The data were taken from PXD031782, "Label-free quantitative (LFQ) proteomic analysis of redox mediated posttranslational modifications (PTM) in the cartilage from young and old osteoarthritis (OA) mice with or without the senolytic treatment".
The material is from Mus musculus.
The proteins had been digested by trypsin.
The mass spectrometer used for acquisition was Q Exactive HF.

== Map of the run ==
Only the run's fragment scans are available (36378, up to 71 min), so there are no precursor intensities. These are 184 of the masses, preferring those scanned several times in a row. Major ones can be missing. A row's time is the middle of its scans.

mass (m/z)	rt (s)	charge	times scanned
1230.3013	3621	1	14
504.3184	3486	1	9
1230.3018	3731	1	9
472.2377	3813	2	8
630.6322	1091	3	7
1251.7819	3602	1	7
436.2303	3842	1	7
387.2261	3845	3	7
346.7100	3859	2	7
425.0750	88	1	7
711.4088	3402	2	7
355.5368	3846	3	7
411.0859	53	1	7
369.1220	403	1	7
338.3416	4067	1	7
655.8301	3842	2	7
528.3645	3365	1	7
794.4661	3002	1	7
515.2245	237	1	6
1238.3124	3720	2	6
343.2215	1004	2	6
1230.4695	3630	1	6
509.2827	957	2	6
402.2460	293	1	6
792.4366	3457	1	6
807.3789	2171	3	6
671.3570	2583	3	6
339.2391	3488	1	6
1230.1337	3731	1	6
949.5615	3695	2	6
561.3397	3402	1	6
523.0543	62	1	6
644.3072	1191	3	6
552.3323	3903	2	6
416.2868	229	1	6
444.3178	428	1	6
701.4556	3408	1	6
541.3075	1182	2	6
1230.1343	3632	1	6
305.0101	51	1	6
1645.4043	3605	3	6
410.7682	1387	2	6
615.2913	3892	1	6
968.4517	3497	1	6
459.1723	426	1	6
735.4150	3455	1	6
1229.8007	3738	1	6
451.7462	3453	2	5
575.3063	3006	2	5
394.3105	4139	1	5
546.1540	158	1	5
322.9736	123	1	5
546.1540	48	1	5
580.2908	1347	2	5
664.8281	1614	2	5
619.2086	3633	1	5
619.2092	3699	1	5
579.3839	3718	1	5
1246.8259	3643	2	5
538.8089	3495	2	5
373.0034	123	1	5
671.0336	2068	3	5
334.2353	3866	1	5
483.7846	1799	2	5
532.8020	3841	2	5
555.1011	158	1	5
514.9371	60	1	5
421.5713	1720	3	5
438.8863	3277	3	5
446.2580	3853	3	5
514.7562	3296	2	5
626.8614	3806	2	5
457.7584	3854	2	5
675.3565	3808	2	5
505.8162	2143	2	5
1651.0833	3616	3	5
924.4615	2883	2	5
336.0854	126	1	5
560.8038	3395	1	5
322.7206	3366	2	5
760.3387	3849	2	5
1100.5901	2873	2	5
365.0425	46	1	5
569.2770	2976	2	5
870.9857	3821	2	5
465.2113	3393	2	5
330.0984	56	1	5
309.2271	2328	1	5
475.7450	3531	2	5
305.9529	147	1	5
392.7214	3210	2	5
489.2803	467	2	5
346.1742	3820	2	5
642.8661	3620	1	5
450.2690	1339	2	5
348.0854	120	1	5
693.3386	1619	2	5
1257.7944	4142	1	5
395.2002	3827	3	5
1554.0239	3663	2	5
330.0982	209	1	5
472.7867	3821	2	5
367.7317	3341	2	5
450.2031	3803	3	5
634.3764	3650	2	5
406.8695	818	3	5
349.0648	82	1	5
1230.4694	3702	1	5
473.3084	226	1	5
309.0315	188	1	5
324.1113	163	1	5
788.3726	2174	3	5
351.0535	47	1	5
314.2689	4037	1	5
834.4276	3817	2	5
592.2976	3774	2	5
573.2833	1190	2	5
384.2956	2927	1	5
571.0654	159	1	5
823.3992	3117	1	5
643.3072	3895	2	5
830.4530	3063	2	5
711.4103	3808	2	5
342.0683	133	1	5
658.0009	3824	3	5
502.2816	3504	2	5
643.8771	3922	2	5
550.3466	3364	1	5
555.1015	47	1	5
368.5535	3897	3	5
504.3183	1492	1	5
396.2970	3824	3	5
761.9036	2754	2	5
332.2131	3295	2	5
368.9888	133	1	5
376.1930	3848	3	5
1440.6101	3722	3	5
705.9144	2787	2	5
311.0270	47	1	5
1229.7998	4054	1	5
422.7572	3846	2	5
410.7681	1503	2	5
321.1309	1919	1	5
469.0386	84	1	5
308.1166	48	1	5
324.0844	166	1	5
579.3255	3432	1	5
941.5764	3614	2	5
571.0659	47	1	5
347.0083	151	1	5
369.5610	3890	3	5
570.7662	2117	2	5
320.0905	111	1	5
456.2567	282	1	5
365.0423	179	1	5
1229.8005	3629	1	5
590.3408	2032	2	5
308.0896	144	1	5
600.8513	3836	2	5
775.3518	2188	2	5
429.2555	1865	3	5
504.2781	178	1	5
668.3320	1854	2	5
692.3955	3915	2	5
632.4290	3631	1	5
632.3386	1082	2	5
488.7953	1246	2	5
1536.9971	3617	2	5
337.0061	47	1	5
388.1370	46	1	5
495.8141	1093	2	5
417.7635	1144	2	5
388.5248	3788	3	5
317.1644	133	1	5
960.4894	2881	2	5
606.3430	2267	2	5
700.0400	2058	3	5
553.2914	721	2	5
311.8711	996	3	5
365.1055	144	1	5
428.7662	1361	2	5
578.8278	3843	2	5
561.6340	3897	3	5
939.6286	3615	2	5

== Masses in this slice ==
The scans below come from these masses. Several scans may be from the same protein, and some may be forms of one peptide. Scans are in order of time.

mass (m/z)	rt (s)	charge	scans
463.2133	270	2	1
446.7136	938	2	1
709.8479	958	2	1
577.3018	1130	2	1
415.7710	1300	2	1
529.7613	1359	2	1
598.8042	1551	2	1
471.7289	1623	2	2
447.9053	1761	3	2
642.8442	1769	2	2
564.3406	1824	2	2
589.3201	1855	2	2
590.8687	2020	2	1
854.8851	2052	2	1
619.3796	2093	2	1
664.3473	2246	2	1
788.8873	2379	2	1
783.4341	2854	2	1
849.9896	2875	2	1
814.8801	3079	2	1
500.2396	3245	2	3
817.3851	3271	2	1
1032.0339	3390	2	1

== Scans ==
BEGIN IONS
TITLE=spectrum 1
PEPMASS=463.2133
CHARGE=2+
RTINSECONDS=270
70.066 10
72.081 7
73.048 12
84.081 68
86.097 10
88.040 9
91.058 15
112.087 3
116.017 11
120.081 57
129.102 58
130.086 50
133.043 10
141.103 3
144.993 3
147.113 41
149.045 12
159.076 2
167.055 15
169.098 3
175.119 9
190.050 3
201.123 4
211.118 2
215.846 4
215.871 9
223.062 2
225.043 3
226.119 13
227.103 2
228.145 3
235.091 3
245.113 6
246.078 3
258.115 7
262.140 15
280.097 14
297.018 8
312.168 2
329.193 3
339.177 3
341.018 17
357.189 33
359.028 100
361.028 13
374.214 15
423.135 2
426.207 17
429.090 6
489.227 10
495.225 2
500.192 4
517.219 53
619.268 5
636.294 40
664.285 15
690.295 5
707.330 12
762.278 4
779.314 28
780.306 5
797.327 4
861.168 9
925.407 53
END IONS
Best hit: RAEC[+57.0215]FDK
Reliability: 98%
Alternatives: none in contention
From: Bone marrow proteoglycan (Prg2, Q61878)
Annotation:
imm K-NH3	84.081
imm D	88.040
imm R-NH3	112.087
imm F	120.081
y1-H2O	129.102
y1-NH3	130.086
imm C(cam)	133.043
y1	147.113
b2-NH3	211.118
b2	228.145
y2-NH3	245.113
y2	262.140
a3	329.193
b3-H2O	339.177
b3	357.189
int(C[+57.0215]FD)	423.135
a4	489.227
b4-NH3	500.192
b4	517.219
a5	636.294
b5	664.285
b6	779.314

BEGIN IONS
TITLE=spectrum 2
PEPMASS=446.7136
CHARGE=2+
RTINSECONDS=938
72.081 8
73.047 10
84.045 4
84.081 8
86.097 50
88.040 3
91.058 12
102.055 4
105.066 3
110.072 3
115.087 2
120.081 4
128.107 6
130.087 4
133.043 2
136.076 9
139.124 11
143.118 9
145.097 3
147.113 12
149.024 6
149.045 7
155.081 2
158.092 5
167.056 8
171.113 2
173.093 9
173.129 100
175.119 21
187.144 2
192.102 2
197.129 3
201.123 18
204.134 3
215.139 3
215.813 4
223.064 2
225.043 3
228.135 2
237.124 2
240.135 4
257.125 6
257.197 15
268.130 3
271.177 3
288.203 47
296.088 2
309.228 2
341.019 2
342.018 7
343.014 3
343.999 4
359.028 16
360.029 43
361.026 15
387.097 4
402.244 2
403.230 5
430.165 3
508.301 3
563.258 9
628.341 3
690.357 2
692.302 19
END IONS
Best hit: SIEC[+57.0215]DIR
Reliability: 95%
Alternatives: none in contention
From: Proliferation marker protein Ki-67 (Mki67, E9PVX6)
Annotation:
imm E-H2O	84.045
imm L/I	86.097
imm D	88.040
imm E	102.055
imm C(cam)	133.043
y1-NH3	158.092
a2	173.129
y1	175.119
b2	201.123
y2-NH3	271.177
y2	288.203
y3	403.230
y4	563.258
y5	692.302

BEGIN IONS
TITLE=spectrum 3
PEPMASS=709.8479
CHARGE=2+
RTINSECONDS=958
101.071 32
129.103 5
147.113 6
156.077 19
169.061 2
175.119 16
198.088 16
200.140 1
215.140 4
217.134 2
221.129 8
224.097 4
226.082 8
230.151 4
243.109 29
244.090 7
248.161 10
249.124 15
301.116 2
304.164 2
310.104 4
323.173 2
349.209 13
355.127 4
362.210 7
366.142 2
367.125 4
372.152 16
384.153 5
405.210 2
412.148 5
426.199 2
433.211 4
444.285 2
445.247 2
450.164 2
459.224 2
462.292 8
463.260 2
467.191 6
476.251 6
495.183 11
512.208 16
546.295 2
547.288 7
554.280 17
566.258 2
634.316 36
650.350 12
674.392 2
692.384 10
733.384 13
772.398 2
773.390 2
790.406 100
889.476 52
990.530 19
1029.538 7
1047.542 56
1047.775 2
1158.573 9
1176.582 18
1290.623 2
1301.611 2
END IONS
Best hit: [+57.0215]-ANEGTVGVSAATER
Reliability: 75%
Alternatives: another sequence or form, 25%
From: Alkaline phosphatase, tissue-nonspecific isozyme (Alpl, P09242), if the peptide is right
Annotation:
a1	101.071
y1	175.119
b2-NH3	226.082
b2	243.109
int(NEG)	301.116
y2	304.164
b3-NH3	355.127
b3	372.152
y3	405.210
b4-NH3	412.148
y9(2+)	445.247
y4-NH3	459.224
y4	476.251
b5-H2O	512.208
y5	547.288
y6	634.316
y7	733.384
y8-H2O	772.398
y8-NH3	773.390
y8	790.406
y9	889.476
y10	990.530
y11-H2O	1029.538
y11	1047.542
y12-H2O	1158.573
y12	1176.582
y13	1290.623

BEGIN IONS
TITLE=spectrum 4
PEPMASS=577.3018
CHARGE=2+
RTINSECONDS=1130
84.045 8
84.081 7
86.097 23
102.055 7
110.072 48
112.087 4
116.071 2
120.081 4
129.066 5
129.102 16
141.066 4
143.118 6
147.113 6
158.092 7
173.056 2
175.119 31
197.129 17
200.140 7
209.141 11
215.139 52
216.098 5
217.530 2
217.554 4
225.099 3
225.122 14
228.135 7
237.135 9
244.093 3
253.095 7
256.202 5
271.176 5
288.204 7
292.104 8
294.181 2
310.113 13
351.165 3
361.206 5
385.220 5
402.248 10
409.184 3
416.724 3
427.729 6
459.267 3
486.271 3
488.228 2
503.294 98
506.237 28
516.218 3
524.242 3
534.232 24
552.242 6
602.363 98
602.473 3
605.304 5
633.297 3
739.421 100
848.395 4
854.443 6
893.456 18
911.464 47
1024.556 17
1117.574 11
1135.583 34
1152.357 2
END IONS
Best hit: ELGDHVTNLR
Reliability: 99%
Alternatives: none in contention
From: Ferritin heavy chain (Fth1, P09528)
Annotation:
imm E-H2O	84.045
imm L/I	86.097
a1	102.055
imm H	110.072
imm R-NH3	112.087
y1-NH3	158.092
int(GD)	173.056
y1	175.119
int(NL-CO)	200.140
int(HV-CO)	209.141
a2	215.139
int(TN)	216.098
int(DH-CO)	225.099
b2-H2O	225.122
int(NL)	228.135
int(HV)	237.135
int(DH)	253.095
y2-NH3	271.176
y2	288.204
int(GDH)	310.113
y6-H2O(2+)	361.206
y3-NH3	385.220
y3	402.248
int(GDHV)	409.184
y7(2+)	427.729
y4-NH3	486.271
y4	503.294
b5-H2O	534.232
b5	552.242
y5	602.363
b6-H2O	633.297
y6	739.421
b8-H2O	848.395
y7	854.443
y8-H2O	893.456
y8	911.464
y9	1024.556

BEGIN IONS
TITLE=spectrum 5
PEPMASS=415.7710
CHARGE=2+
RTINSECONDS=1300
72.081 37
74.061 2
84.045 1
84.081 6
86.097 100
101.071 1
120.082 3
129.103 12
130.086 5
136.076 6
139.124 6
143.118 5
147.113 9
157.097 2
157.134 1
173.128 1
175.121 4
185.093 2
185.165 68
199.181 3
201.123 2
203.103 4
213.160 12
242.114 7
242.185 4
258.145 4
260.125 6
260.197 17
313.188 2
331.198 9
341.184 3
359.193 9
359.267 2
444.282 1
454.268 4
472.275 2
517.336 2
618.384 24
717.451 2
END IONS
Best hit: LVTTGVLK
Reliability: 85%
Alternatives: another sequence or form, 15%
From: Histone H1.0 (H1-0, P10922)
Annotation:
imm V	72.081
imm T	74.061
imm K-NH3	84.081
imm L/I	86.097
y1-H2O	129.103
y1-NH3	130.086
y1	147.113
int(GV)	157.097
int(VT-CO)	173.128
int(TT-H2O)	185.093
a2	185.165
int(VT)	201.123
int(TT)	203.103
b2	213.160
int(TTG-H2O)	242.114
y2-H2O	242.185
int(TGV)	258.145
int(TTG)	260.125
y2	260.197
int(VTTG)	359.193
y3	359.267
a5	444.282
b5-H2O	454.268
b5	472.275
y5	517.336
y6	618.384
y7	717.451

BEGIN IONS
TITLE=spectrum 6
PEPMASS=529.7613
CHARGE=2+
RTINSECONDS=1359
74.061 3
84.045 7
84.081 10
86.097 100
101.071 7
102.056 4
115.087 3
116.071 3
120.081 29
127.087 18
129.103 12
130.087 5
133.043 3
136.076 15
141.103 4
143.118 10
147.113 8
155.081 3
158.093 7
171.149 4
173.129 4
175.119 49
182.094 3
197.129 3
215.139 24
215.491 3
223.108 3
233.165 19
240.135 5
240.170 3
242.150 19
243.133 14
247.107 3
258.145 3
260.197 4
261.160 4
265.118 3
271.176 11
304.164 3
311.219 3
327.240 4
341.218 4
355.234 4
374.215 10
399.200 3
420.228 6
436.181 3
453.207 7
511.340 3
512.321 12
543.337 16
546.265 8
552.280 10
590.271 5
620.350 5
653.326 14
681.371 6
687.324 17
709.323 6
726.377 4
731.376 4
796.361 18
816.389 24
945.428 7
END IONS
Best hit: IEYTVYDR
Reliability: 99%
Alternatives: none in contention
From: Sushi-repeat-containing protein SRPX (Srpx, Q9R0M3)
Annotation:
imm T	74.061
imm E-H2O	84.045
imm L/I	86.097
imm E	102.056
imm Y	136.076
y1-NH3	158.093
y1	175.119
a2	215.139
b2	243.133
int(YT-H2O)	247.107
int(YT)	265.118
y3-NH3	436.181
y3	453.207
y4	552.280
y5	653.326
y6	816.389
y7	945.428

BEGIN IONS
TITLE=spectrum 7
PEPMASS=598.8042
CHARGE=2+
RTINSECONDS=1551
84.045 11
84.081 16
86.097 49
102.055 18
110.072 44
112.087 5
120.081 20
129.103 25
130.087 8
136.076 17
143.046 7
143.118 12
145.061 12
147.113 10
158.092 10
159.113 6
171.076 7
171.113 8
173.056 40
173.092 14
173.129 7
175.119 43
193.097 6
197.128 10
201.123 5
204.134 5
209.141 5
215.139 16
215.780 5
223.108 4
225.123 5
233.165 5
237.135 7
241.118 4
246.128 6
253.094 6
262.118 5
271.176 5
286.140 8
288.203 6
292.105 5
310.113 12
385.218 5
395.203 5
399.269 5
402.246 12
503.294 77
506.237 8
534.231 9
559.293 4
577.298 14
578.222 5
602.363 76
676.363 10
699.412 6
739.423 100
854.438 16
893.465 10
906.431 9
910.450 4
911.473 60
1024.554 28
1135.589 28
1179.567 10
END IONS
Compared with scan 4, this peptide measures about 43.00 Da heavier. Shared peaks include that scan's y1, y2, y3, y4, y5, y6, y8 and y9.
Best hit: [+43.0058]-ELGDHVTNLR
Reliability: 90%
Alternatives: none in contention
From: Ferritin heavy chain (Fth1, P09528)
Annotation:
imm E-H2O	84.045
imm L/I	86.097
imm E	102.055
imm H	110.072
imm R-NH3	112.087
int(LG-CO)	143.118
a1	145.061
y1-NH3	158.092
int(LG)	171.113
b1	173.056
int(VT-CO)	173.129
y1	175.119
int(VT)	201.123
int(HV-CO)	209.141
int(HV)	237.135
int(DH)	253.094
y2-NH3	271.176
b2	286.140
y2	288.203
int(GDH)	310.113
y3-NH3	385.218
y3	402.246
y4	503.294
y5	602.363
y6	739.423
y8-H2O	893.465
y8	911.473
y9	1024.554

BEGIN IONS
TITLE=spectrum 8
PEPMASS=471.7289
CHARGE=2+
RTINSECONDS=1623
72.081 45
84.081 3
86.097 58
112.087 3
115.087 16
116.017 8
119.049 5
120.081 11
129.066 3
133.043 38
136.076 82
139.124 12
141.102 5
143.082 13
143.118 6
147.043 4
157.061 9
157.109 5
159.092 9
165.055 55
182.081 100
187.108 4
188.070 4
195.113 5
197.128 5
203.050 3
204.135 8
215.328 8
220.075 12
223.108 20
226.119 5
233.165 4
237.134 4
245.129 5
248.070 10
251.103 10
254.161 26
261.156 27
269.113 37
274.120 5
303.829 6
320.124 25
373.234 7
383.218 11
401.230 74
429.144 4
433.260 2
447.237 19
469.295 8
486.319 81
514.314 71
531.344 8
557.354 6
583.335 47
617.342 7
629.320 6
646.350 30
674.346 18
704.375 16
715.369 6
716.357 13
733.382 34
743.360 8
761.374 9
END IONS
Best hit: RPFIC[+57.0215]SY
Reliability: 98%
Alternatives: none in contention
From: Bone marrow proteoglycan (Prg2, Q61878)
Annotation:
imm L/I	86.097
imm R-NH3	112.087
imm F	120.081
imm C(cam)	133.043
imm Y	136.076
y1	182.081
int(C[+57.0215]S-CO)	220.075
b2-NH3	237.134
int(PF)	245.129
int(C[+57.0215]S)	248.070
y2-H2O	251.103
b2	254.161
y2	269.113
int(IC[+57.0215])	274.120
a3	373.234
b3-H2O	383.218
b3	401.230
y3	429.144
a4	486.319
b4	514.314
a5	646.350
b5	674.346
a6	733.382
b6-H2O	743.360
b6	761.374

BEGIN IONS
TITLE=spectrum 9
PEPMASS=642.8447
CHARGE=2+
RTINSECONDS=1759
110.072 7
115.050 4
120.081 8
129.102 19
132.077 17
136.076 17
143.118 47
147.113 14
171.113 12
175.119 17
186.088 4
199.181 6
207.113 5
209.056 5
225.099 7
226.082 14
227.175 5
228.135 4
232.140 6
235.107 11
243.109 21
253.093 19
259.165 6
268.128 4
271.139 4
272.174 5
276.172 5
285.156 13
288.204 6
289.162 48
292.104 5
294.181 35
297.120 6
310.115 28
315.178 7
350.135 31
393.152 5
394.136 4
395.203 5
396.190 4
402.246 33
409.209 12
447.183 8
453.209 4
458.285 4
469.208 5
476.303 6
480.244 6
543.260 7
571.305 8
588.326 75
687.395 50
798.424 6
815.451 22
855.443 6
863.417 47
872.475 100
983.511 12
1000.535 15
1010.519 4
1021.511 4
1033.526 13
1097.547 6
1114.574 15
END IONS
Best hit: GINQGQVWIGGR
Reliability: 99%
Alternatives: none in contention
From: Bone marrow proteoglycan (Prg2, Q61878)
Annotation:
int(GG)	115.050
a2	143.118
b2	171.113
y1	175.119
int(QG)	186.088
int(IN)	228.135
y2	232.140
int(NQ)	243.109
b3-NH3	268.128
b3	285.156
y3	289.162
b4-H2O	395.203
b4-NH3	396.190
y4	402.246
b5-NH3	453.209
y5	588.326
y6	687.395
y7-NH3	798.424
y7	815.451
y8-NH3	855.443
y8	872.475
y9-NH3	983.511
y9	1000.535
y10-NH3	1097.547
y10	1114.574

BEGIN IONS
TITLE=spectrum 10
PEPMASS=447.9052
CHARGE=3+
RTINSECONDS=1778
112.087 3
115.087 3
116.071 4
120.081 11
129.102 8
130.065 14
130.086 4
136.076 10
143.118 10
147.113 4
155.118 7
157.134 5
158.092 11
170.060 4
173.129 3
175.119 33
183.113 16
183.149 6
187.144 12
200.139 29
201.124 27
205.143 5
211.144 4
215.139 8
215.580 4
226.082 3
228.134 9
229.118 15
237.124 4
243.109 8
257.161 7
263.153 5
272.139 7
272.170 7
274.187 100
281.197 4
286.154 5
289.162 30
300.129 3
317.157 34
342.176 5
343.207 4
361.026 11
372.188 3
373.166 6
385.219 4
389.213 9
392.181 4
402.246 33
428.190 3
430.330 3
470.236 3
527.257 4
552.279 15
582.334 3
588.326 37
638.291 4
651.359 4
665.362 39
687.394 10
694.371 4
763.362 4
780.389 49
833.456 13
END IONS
Compared with scan 9, the neutral mass is about 57.02 Da heavier. The peaks in common include scan 9's y1, y3, y4, y5 and y6. Moved by the same mass: that scan's b2 to 228.134, b3 to 342.176.
Best hit: [+57.0215]-GINQGQVWIGGR
Reliability: 70%
Alternatives: another sequence or form, 30%
From: Bone marrow proteoglycan (Prg2, Q61878), if the peptide is right
Annotation:
imm R-NH3	112.087
y1-NH3	158.092
y1	175.119
a2	200.139
b2	228.134
y3-NH3	272.139
y5-NH3(2+)	286.154
y3	289.162
int(NQG)	300.129
b3	342.176
y4-NH3	385.219
y4	402.246
int(NQGQ)	428.190
b4	470.236
b5	527.257
y5	588.326
b6-NH3	638.291
y6	687.394

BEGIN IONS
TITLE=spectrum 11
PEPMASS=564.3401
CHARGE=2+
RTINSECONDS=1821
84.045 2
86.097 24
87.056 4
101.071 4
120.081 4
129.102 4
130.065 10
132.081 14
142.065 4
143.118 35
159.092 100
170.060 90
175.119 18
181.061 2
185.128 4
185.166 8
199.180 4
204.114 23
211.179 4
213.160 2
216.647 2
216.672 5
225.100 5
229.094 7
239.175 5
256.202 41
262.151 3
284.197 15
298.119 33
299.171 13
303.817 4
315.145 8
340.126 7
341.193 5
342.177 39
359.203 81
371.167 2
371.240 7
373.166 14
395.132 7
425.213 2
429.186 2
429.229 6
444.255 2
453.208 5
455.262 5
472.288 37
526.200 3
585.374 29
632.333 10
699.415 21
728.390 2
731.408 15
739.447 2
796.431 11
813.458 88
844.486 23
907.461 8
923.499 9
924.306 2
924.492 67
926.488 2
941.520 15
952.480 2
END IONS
Best hit: [+57.0215]-LLIVSTPTAR
Reliability: 35%
Alternatives: another sequence or form, 65%
From: Sushi-repeat-containing protein SRPX (Srpx, Q9R0M3), if the peptide is right
Annotation:
imm L/I	86.097
a1	143.118
y1	175.119
a2	256.202
b2	284.197
y4	444.255
y6	632.333
y7	731.408
y8	844.486

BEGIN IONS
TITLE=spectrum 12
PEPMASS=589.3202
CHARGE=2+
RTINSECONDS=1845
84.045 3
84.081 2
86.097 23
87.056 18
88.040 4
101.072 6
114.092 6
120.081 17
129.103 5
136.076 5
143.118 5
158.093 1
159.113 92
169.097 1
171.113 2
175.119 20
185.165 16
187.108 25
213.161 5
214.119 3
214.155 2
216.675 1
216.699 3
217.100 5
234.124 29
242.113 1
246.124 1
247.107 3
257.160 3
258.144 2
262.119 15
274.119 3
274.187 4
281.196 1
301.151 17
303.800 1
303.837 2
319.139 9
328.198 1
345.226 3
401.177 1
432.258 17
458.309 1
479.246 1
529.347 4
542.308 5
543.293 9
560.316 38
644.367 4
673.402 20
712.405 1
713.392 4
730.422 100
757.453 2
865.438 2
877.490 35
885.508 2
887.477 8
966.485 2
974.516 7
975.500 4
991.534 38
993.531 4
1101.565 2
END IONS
Best hit: SVNFGIQSAVR
Reliability: 99%
Alternatives: none in contention
From: Bone marrow proteoglycan (Prg2, Q61878)
Annotation:
imm Q-NH3	84.045
imm L/I	86.097
imm N	87.056
imm Q	101.072
imm F	120.081
int(GI-CO)	143.118
y1-NH3	158.093
a2	159.113
b2-H2O	169.097
int(GI)	171.113
y1	175.119
b2	187.108
int(VN)	214.119
int(NF-CO)	234.124
y2-NH3	257.160
int(SAV)	258.144
int(NF)	262.119
y2	274.187
b3	301.151
int(NFG)	319.139
y3-NH3	328.198
y3	345.226
y4	432.258
y5-H2O	542.308
y5-NH3	543.293
y5	560.316
y6	673.402
y7-H2O	712.405
y7-NH3	713.392
y7	730.422
y8	877.490
y9-NH3	974.516
y9	991.534

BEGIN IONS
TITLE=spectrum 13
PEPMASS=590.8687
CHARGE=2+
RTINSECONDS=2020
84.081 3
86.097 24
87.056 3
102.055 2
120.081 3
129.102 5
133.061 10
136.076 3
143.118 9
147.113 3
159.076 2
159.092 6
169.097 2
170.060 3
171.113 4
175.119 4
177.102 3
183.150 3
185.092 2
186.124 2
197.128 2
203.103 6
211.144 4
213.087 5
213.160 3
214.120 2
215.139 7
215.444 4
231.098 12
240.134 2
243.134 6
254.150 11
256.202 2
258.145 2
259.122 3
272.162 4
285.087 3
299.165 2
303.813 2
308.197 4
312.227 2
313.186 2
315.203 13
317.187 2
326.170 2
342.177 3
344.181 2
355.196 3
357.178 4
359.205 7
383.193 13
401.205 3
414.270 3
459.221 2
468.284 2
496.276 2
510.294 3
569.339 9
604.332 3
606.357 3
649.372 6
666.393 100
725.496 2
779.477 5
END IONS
Best hit: IENVVLVVPAK
Reliability: 99%
Alternatives: none in contention
From: Xaa-Pro aminopeptidase 1 (Xpnpep1, Q6P1B1)
Annotation:
imm K-NH3	84.081
imm L/I	86.097
imm N	87.056
imm E	102.055
y1-H2O	129.102
y1	147.113
a2	215.139
b2	243.134
y3	315.203
b3	357.178
y4	414.270
y7	725.496
Apparently also in the isolation window: GLTEIPPIPSR/2 at m/z 590.34, with b2 171.113, y1 175.119, b3 272.162, y3 359.205, b4 401.205, y5 569.339, y6 666.393, y7 779.477

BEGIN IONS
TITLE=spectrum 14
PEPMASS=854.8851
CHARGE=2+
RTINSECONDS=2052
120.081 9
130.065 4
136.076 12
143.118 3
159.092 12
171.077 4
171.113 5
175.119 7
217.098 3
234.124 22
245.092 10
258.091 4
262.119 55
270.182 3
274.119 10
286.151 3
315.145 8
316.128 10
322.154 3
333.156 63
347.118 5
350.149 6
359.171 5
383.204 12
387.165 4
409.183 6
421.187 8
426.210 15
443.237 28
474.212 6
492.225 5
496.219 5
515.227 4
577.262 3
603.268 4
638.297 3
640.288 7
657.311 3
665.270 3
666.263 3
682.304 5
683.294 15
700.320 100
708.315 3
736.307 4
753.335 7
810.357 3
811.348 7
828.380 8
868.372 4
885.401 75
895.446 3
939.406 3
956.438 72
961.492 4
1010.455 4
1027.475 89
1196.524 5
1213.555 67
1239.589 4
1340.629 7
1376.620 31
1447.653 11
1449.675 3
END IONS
Best hit: NFAYWAAGQPC[+57.0215]PGGGR
Reliability: 99%
Alternatives: none in contention
From: Bone marrow proteoglycan (Prg2, Q61878)
Annotation:
imm F	120.081
imm Y	136.076
imm W	159.092
y1	175.119
a2	234.124
b2-NH3	245.092
int(PC[+57.0215])	258.091
b2	262.119
b3-H2O	315.145
b3-NH3	316.128
int(YW-CO)	322.154
b3	333.156
int(YW)	350.149
int(AYW)	421.187
y5-NH3	426.210
y5	443.237
int(AYWA)	492.225
b4	496.219
y6	603.268
b5-NH3	665.270
b5	682.304
y7-NH3	683.294
y7	700.320
b6-NH3	736.307
b6	753.335
y8-NH3	811.348
y8	828.380
y9-NH3	868.372
y9	885.401
y10-NH3	939.406
y10	956.438
y11-NH3	1010.455
y11	1027.475
y12-NH3	1196.524
y12	1213.555
y13	1376.620
y14	1447.653

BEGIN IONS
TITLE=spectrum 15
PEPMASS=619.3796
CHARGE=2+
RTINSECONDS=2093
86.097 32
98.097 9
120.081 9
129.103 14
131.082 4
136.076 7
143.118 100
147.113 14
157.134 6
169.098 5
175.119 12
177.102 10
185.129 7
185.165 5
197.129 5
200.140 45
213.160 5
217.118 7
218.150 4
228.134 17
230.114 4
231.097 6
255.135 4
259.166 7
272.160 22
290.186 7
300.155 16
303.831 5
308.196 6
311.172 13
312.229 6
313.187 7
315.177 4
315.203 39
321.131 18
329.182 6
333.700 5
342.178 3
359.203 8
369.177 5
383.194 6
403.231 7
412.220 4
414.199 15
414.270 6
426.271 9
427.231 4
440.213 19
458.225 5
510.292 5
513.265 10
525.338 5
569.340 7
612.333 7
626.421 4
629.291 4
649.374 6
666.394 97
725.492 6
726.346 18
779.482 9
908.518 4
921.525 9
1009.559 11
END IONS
Relative to scan 13, this peptide measures about 57.02 Da heavier. Recurring here: that scan's y1, y3, y4 and y7. Moved by the same mass: scan 13's b2 to 300.155, b3 to 414.199.
Best hit: [+57.0215]-IENVVLVVPAK
Reliability: 70%
Alternatives: another sequence or form, 30%
From: Xaa-Pro aminopeptidase 1 (Xpnpep1, Q6P1B1), if the peptide is right
Annotation:
imm L/I	86.097
y1-H2O	129.103
a1	143.118
y1	147.113
y2-H2O	200.140
y2	218.150
a2	272.160
b2	300.155
int(VVL)	312.229
int(NVV)	313.187
y3	315.203
b3	414.199
y4	414.270
int(NVVL)	426.271
b4	513.265
b5	612.333
y6	626.421
y7	725.492

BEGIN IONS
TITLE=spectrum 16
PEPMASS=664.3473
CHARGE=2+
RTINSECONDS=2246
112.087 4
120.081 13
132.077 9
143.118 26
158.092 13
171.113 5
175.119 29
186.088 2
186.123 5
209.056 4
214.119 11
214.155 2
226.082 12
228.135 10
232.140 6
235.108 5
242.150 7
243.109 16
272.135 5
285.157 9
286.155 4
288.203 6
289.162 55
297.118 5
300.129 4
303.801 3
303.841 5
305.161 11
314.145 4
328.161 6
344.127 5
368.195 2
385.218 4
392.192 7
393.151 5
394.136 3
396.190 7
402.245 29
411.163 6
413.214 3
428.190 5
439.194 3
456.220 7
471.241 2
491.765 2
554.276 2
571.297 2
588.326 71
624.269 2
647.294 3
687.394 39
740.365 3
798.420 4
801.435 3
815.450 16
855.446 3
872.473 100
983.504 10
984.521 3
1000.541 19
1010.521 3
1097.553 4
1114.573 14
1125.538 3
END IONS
Against scan 9, the neutral mass is about 43.01 Da heavier. Shared peaks include scan 9's y3, y4, y5, y6, y7, y8, y9 and y10. Shifted by that mass: scan 9's b2 to 214.119, b3 to 328.161.
Best hit: [+43.0058]-GINQGQVWIGGR
Reliability: 85%
Alternatives: another sequence or form, 15%
From: Bone marrow proteoglycan (Prg2, Q61878)
Annotation:
imm R-NH3	112.087
int(IG-CO)	143.118
y1-NH3	158.092
int(IG)	171.113
y1	175.119
int(QG)	186.088
a2	186.123
b2	214.119
int(IN)	228.135
y2	232.140
int(NQ)	243.109
y3-NH3	272.135
int(GQV)	285.157
int(VW)	286.155
y3	289.162
int(NQG)	300.129
int(QGQ)	314.145
b3	328.161
y4-NH3	385.218
y4	402.245
int(INQG)	413.214
int(NQGQ)	428.190
b4-NH3	439.194
b4	456.220
y5-NH3	571.297
y5	588.326
b6-NH3	624.269
y6	687.394
b7	740.365
y7-NH3	798.420
y7	815.450
y8-NH3	855.446
y8	872.473
y9-NH3	983.504
y9	1000.541
y10-NH3	1097.553
y10	1114.573

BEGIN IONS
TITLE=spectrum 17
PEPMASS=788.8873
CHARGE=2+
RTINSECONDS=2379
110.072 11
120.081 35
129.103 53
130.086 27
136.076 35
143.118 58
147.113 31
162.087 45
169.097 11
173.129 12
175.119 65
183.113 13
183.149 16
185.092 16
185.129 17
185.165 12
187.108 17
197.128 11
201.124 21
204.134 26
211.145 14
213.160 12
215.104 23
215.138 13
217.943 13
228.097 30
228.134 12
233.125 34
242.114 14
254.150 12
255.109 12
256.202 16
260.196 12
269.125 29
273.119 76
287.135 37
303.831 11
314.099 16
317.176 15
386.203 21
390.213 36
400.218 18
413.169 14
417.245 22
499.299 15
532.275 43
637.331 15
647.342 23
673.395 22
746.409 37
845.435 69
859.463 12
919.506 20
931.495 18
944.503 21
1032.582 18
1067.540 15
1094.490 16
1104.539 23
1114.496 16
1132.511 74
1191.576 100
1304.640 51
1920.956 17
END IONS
Best hit: [+57.0215]-SQLSC[+57.0215]VVVDDIER
Reliability: 70%
Alternatives: another sequence or form, 30%
From: Vesicle-fusing ATPase (Nsf, P46460), if the peptide is right
Annotation:
y1	175.119
b2-H2O	255.109
b2	273.119
y2-NH3	287.135
b3	386.203
y3-NH3	400.218
y3	417.245
y4	532.275
y7	845.435
y8	944.503
y9	1104.539
y10	1191.576
y11	1304.640

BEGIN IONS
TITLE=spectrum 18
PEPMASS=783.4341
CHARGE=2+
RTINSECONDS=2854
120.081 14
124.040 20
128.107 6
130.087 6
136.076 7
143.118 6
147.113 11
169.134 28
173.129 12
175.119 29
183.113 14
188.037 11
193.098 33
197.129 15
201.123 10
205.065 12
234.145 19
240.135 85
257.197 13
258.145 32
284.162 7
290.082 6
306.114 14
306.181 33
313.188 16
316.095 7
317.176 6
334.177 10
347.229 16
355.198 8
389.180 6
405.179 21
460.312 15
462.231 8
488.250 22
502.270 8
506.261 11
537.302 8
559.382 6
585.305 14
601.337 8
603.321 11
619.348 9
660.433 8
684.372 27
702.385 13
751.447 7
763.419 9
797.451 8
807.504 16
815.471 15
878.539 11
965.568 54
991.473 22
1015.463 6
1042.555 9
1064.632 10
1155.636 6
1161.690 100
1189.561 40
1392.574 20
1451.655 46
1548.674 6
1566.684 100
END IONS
Best hit: VTGM[+15.9949]PVSAFTVILSK
Reliability: 99%
Alternatives: none in contention
From: Collagen alpha-1(X) chain (Col10a1, Q05306)
Annotation:
imm F	120.081
y1-NH3	130.087
y1	147.113
a2	173.129
b2-H2O	183.113
b2	201.123
y2	234.145
b3-H2O	240.135
b3	258.145
int(PVS)	284.162
int(TGM[+15.9949])	306.114
y3	347.229
int(PVSA)	355.198
b4	405.179
y4	460.312
int(PVSAF)	502.270
b6-CH4SO	537.302
y5	559.382
y6	660.433
y7	807.504
y8	878.539
y9	965.568
b11-CH4SO	1042.555
y10	1064.632
b12-CH4SO	1155.636
y11	1161.690

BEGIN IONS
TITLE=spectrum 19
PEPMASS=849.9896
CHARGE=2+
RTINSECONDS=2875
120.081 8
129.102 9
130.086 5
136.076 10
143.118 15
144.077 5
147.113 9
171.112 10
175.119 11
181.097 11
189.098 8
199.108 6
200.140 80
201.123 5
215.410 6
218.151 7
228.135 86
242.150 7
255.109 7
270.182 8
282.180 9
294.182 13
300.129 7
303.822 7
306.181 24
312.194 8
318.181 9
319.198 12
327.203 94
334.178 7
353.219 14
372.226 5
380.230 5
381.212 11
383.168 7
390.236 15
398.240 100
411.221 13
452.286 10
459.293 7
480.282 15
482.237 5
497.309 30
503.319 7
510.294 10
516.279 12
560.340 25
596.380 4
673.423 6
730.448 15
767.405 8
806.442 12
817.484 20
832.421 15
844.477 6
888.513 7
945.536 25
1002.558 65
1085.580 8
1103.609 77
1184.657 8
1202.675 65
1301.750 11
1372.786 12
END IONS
Best hit: [+57.0215]-GLVAVVTGGASGLGLATAK
Reliability: 60%
Alternatives: another sequence or form, 40%
From: 3-hydroxyacyl-CoA dehydrogenase type-2 (Hsd17b10, A2AFQ2), if the peptide is right
Annotation:
y1-H2O	129.102
y1-NH3	130.086
int(VA-CO)	143.118
y1	147.113
int(VA)	171.112
a2	200.140
y2-NH3	201.123
y2	218.151
b2	228.135
int(GLA)	242.150
int(VAV)	270.182
y3	319.198
b3	327.203
y4-H2O	372.226
b4-H2O	380.230
y4	390.236
b4	398.240
b5	497.309
y5	503.319
y6	560.340
b6	596.380
y7	673.423
y8	730.448
y9	817.484
y10	888.513
y11	945.536
y12	1002.558
y13	1103.609
y14-H2O	1184.657
y14	1202.675
y15	1301.750
y16	1372.786

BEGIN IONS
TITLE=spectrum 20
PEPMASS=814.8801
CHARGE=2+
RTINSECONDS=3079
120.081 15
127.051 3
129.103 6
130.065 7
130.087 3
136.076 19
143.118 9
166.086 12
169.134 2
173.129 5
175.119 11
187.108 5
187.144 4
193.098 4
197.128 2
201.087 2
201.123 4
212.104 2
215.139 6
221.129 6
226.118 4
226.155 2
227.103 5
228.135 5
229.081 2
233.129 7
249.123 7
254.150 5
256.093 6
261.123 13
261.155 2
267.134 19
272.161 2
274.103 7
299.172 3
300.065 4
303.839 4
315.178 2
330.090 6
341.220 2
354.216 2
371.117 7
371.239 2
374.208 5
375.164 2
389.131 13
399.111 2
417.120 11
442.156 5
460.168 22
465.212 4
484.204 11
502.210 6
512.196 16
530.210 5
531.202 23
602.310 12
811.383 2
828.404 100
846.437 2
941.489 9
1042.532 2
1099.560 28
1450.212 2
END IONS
Best hit: C[+39.9949]WSIGTIPEAC[+57.0215]PVR
Reliability: 75%
Alternatives: another sequence or form, 25%
From: Fibrillin-2 (Fbn2, Q61555), if the peptide is right
Annotation:
int(PV-CO)	169.134
int(SI-CO)	173.129
y1	175.119
int(TI-CO)	187.144
int(PV)	197.128
int(EA)	201.087
int(SI)	201.123
int(TI)	215.139
int(PE)	227.103
int(IGT-H2O)	254.150
int(IGT)	272.161
b2	330.090
y3-NH3	354.216
y3	371.239
a3	389.131
b3-H2O	399.111
b3	417.120
a4	502.210
b4-H2O	512.196
b4	530.210
y5	602.310
y7-NH3	811.383
y7	828.404
y8	941.489
y9	1042.532
y10	1099.560

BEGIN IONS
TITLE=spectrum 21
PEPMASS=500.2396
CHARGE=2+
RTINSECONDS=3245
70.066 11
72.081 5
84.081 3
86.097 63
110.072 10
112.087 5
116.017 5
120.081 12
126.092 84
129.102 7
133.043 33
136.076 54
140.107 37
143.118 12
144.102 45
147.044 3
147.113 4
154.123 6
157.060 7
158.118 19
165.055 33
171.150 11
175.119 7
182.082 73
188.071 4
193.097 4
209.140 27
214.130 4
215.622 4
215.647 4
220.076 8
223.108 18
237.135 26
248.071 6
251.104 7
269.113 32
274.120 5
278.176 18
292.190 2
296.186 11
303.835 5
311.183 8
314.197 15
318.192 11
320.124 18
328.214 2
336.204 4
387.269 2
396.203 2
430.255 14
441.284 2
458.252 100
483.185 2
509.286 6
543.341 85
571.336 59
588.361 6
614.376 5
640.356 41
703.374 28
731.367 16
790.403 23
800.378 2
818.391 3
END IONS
Against scan 8, this peptide measures about 57.02 Da heavier. Shared peaks include that scan's y1 and y2. Moved by the same mass: scan 8's b2 to 311.183, b3 to 458.252, b4 to 571.336, b5 to 731.367, b6 to 818.391.
Best hit: [+57.0215]-RPFIC[+57.0215]SY
Reliability: 85%
Alternatives: another sequence or form, 15%
From: Bone marrow proteoglycan (Prg2, Q61878)
Annotation:
imm P	70.066
imm L/I	86.097
imm R-NH3	112.087
imm F	120.081
imm C(cam)	133.043
imm Y	136.076
y1	182.082
b1	214.130
y2-H2O	251.104
y2	269.113
b2	311.183
a3	430.255
b3	458.252
a4	543.341
b4	571.336
a5	703.374
b5	731.367
a6	790.403
b6	818.391

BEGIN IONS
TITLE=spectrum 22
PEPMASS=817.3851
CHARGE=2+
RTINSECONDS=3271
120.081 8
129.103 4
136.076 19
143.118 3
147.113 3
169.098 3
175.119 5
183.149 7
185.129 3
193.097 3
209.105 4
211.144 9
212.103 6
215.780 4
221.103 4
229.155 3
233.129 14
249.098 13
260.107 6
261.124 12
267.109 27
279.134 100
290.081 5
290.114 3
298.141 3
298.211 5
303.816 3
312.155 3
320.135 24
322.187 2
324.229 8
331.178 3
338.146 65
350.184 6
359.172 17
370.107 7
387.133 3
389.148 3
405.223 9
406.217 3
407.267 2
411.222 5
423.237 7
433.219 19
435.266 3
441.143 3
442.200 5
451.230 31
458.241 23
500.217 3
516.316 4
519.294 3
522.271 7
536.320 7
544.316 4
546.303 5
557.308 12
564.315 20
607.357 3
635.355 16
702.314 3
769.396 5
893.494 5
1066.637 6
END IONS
Best hit: VC[+57.0215]EPLLGYYPYPY
Reliability: 99%
Alternatives: none in contention
From: Tenomodulin (Tnmd, Q9EP64)
Annotation:
imm Y	136.076
b2	260.107
y2-H2O	261.124
y2	279.134
int(PLL)	324.229
int(C[+57.0215]EP)	387.133
b3	389.148
y3	442.200
int(C[+57.0215]EPL)	500.217
int(PLLGY)	544.316
y5	702.314
b7	769.396

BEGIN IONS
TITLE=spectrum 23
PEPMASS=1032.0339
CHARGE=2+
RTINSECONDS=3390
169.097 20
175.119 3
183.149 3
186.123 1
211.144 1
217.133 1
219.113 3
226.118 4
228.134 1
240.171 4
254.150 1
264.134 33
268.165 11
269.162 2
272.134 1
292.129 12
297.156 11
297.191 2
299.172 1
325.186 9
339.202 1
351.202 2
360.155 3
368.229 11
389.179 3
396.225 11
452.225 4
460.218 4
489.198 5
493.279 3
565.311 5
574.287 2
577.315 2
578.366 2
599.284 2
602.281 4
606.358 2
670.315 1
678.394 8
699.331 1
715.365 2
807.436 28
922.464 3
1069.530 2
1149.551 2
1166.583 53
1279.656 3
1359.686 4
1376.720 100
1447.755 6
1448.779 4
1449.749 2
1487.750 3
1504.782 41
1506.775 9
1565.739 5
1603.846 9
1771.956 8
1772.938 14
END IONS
Best hit: [+57.0215]-AYPAVGAPIPFDEILYNR
Reliability: 65%
Alternatives: another sequence or form, 35%
From: Collagen alpha-1(X) chain (Col10a1, Q05306), if the peptide is right
Annotation:
int(PA)	169.097
y1	175.119
int(PI-CO)	183.149
int(PI)	211.144
int(GAP)	226.118
int(AVG)	228.134
a2	264.134
int(PAV)	268.165
y2-NH3	272.134
b2	292.129
int(AVGA)	299.172
int(PAVG)	325.186
int(GAPI)	339.202
int(PFD)	360.155
b3	389.179
int(PAVGA)	396.225
y3	452.225
b4	460.218
int(PFDE)	489.198
int(PAVGAP)	493.279
y4	565.311
int(PFDEI)	602.281
y5	678.394
int(PIPFDE)	699.331
int(PFDEIL)	715.365
y6	807.436
y7	922.464
y8	1069.530
y9-NH3	1149.551
y9	1166.583
y10	1279.656
y11-NH3	1359.686
y11	1376.720
y12	1447.755
y13-NH3	1487.750
y13	1504.782
y14	1603.846

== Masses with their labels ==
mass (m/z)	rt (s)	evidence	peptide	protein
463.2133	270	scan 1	RAEC[+57.0215]FDK	Prg2
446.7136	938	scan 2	SIEC[+57.0215]DIR	Mki67
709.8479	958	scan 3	[+57.0215]-ANEGTVGVSAATER (uncertain)	Alpl, if the peptide is right
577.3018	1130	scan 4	ELGDHVTNLR	Fth1
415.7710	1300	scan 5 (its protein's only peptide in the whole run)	LVTTGVLK	H1-0 (rests on one peptide)
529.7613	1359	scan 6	IEYTVYDR	Srpx
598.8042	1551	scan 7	[+43.0058]-ELGDHVTNLR	Fth1
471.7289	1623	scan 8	RPFIC[+57.0215]SY	Prg2
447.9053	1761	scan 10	[+57.0215]-GINQGQVWIGGR (uncertain)	Prg2, if the peptide is right
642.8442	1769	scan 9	GINQGQVWIGGR	Prg2
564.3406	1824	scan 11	[+57.0215]-LLIVSTPTAR (only a guess)	Srpx, if the peptide is right
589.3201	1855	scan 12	SVNFGIQSAVR	Prg2
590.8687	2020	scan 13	IENVVLVVPAK	Xpnpep1
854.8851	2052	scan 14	NFAYWAAGQPC[+57.0215]PGGGR	Prg2
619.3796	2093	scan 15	[+57.0215]-IENVVLVVPAK (uncertain)	Xpnpep1, if the peptide is right
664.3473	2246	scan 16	[+43.0058]-GINQGQVWIGGR	Prg2
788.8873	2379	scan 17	[+57.0215]-SQLSC[+57.0215]VVVDDIER (uncertain)	Nsf, if the peptide is right
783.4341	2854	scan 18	VTGM[+15.9949]PVSAFTVILSK	Col10a1
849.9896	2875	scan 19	[+57.0215]-GLVAVVTGGASGLGLATAK (uncertain)	Hsd17b10, if the peptide is right
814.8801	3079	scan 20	C[+39.9949]WSIGTIPEAC[+57.0215]PVR (uncertain)	Fbn2, if the peptide is right
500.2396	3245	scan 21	[+57.0215]-RPFIC[+57.0215]SY	Prg2
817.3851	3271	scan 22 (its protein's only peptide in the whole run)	VC[+57.0215]EPLLGYYPYPY	Tnmd (rests on one peptide)
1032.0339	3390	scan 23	[+57.0215]-AYPAVGAPIPFDEILYNR (uncertain)	Col10a1, if the peptide is right

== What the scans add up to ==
- Scans 1, 8, 9, 12, 14, 16 and 21: 5 peptides of Bone marrow proteoglycan (Prg2, Q61878). These scans cover residues 115-121, 141-163, 182-197 and 217-223 of its 223 residues. Scan 10 may belong here too.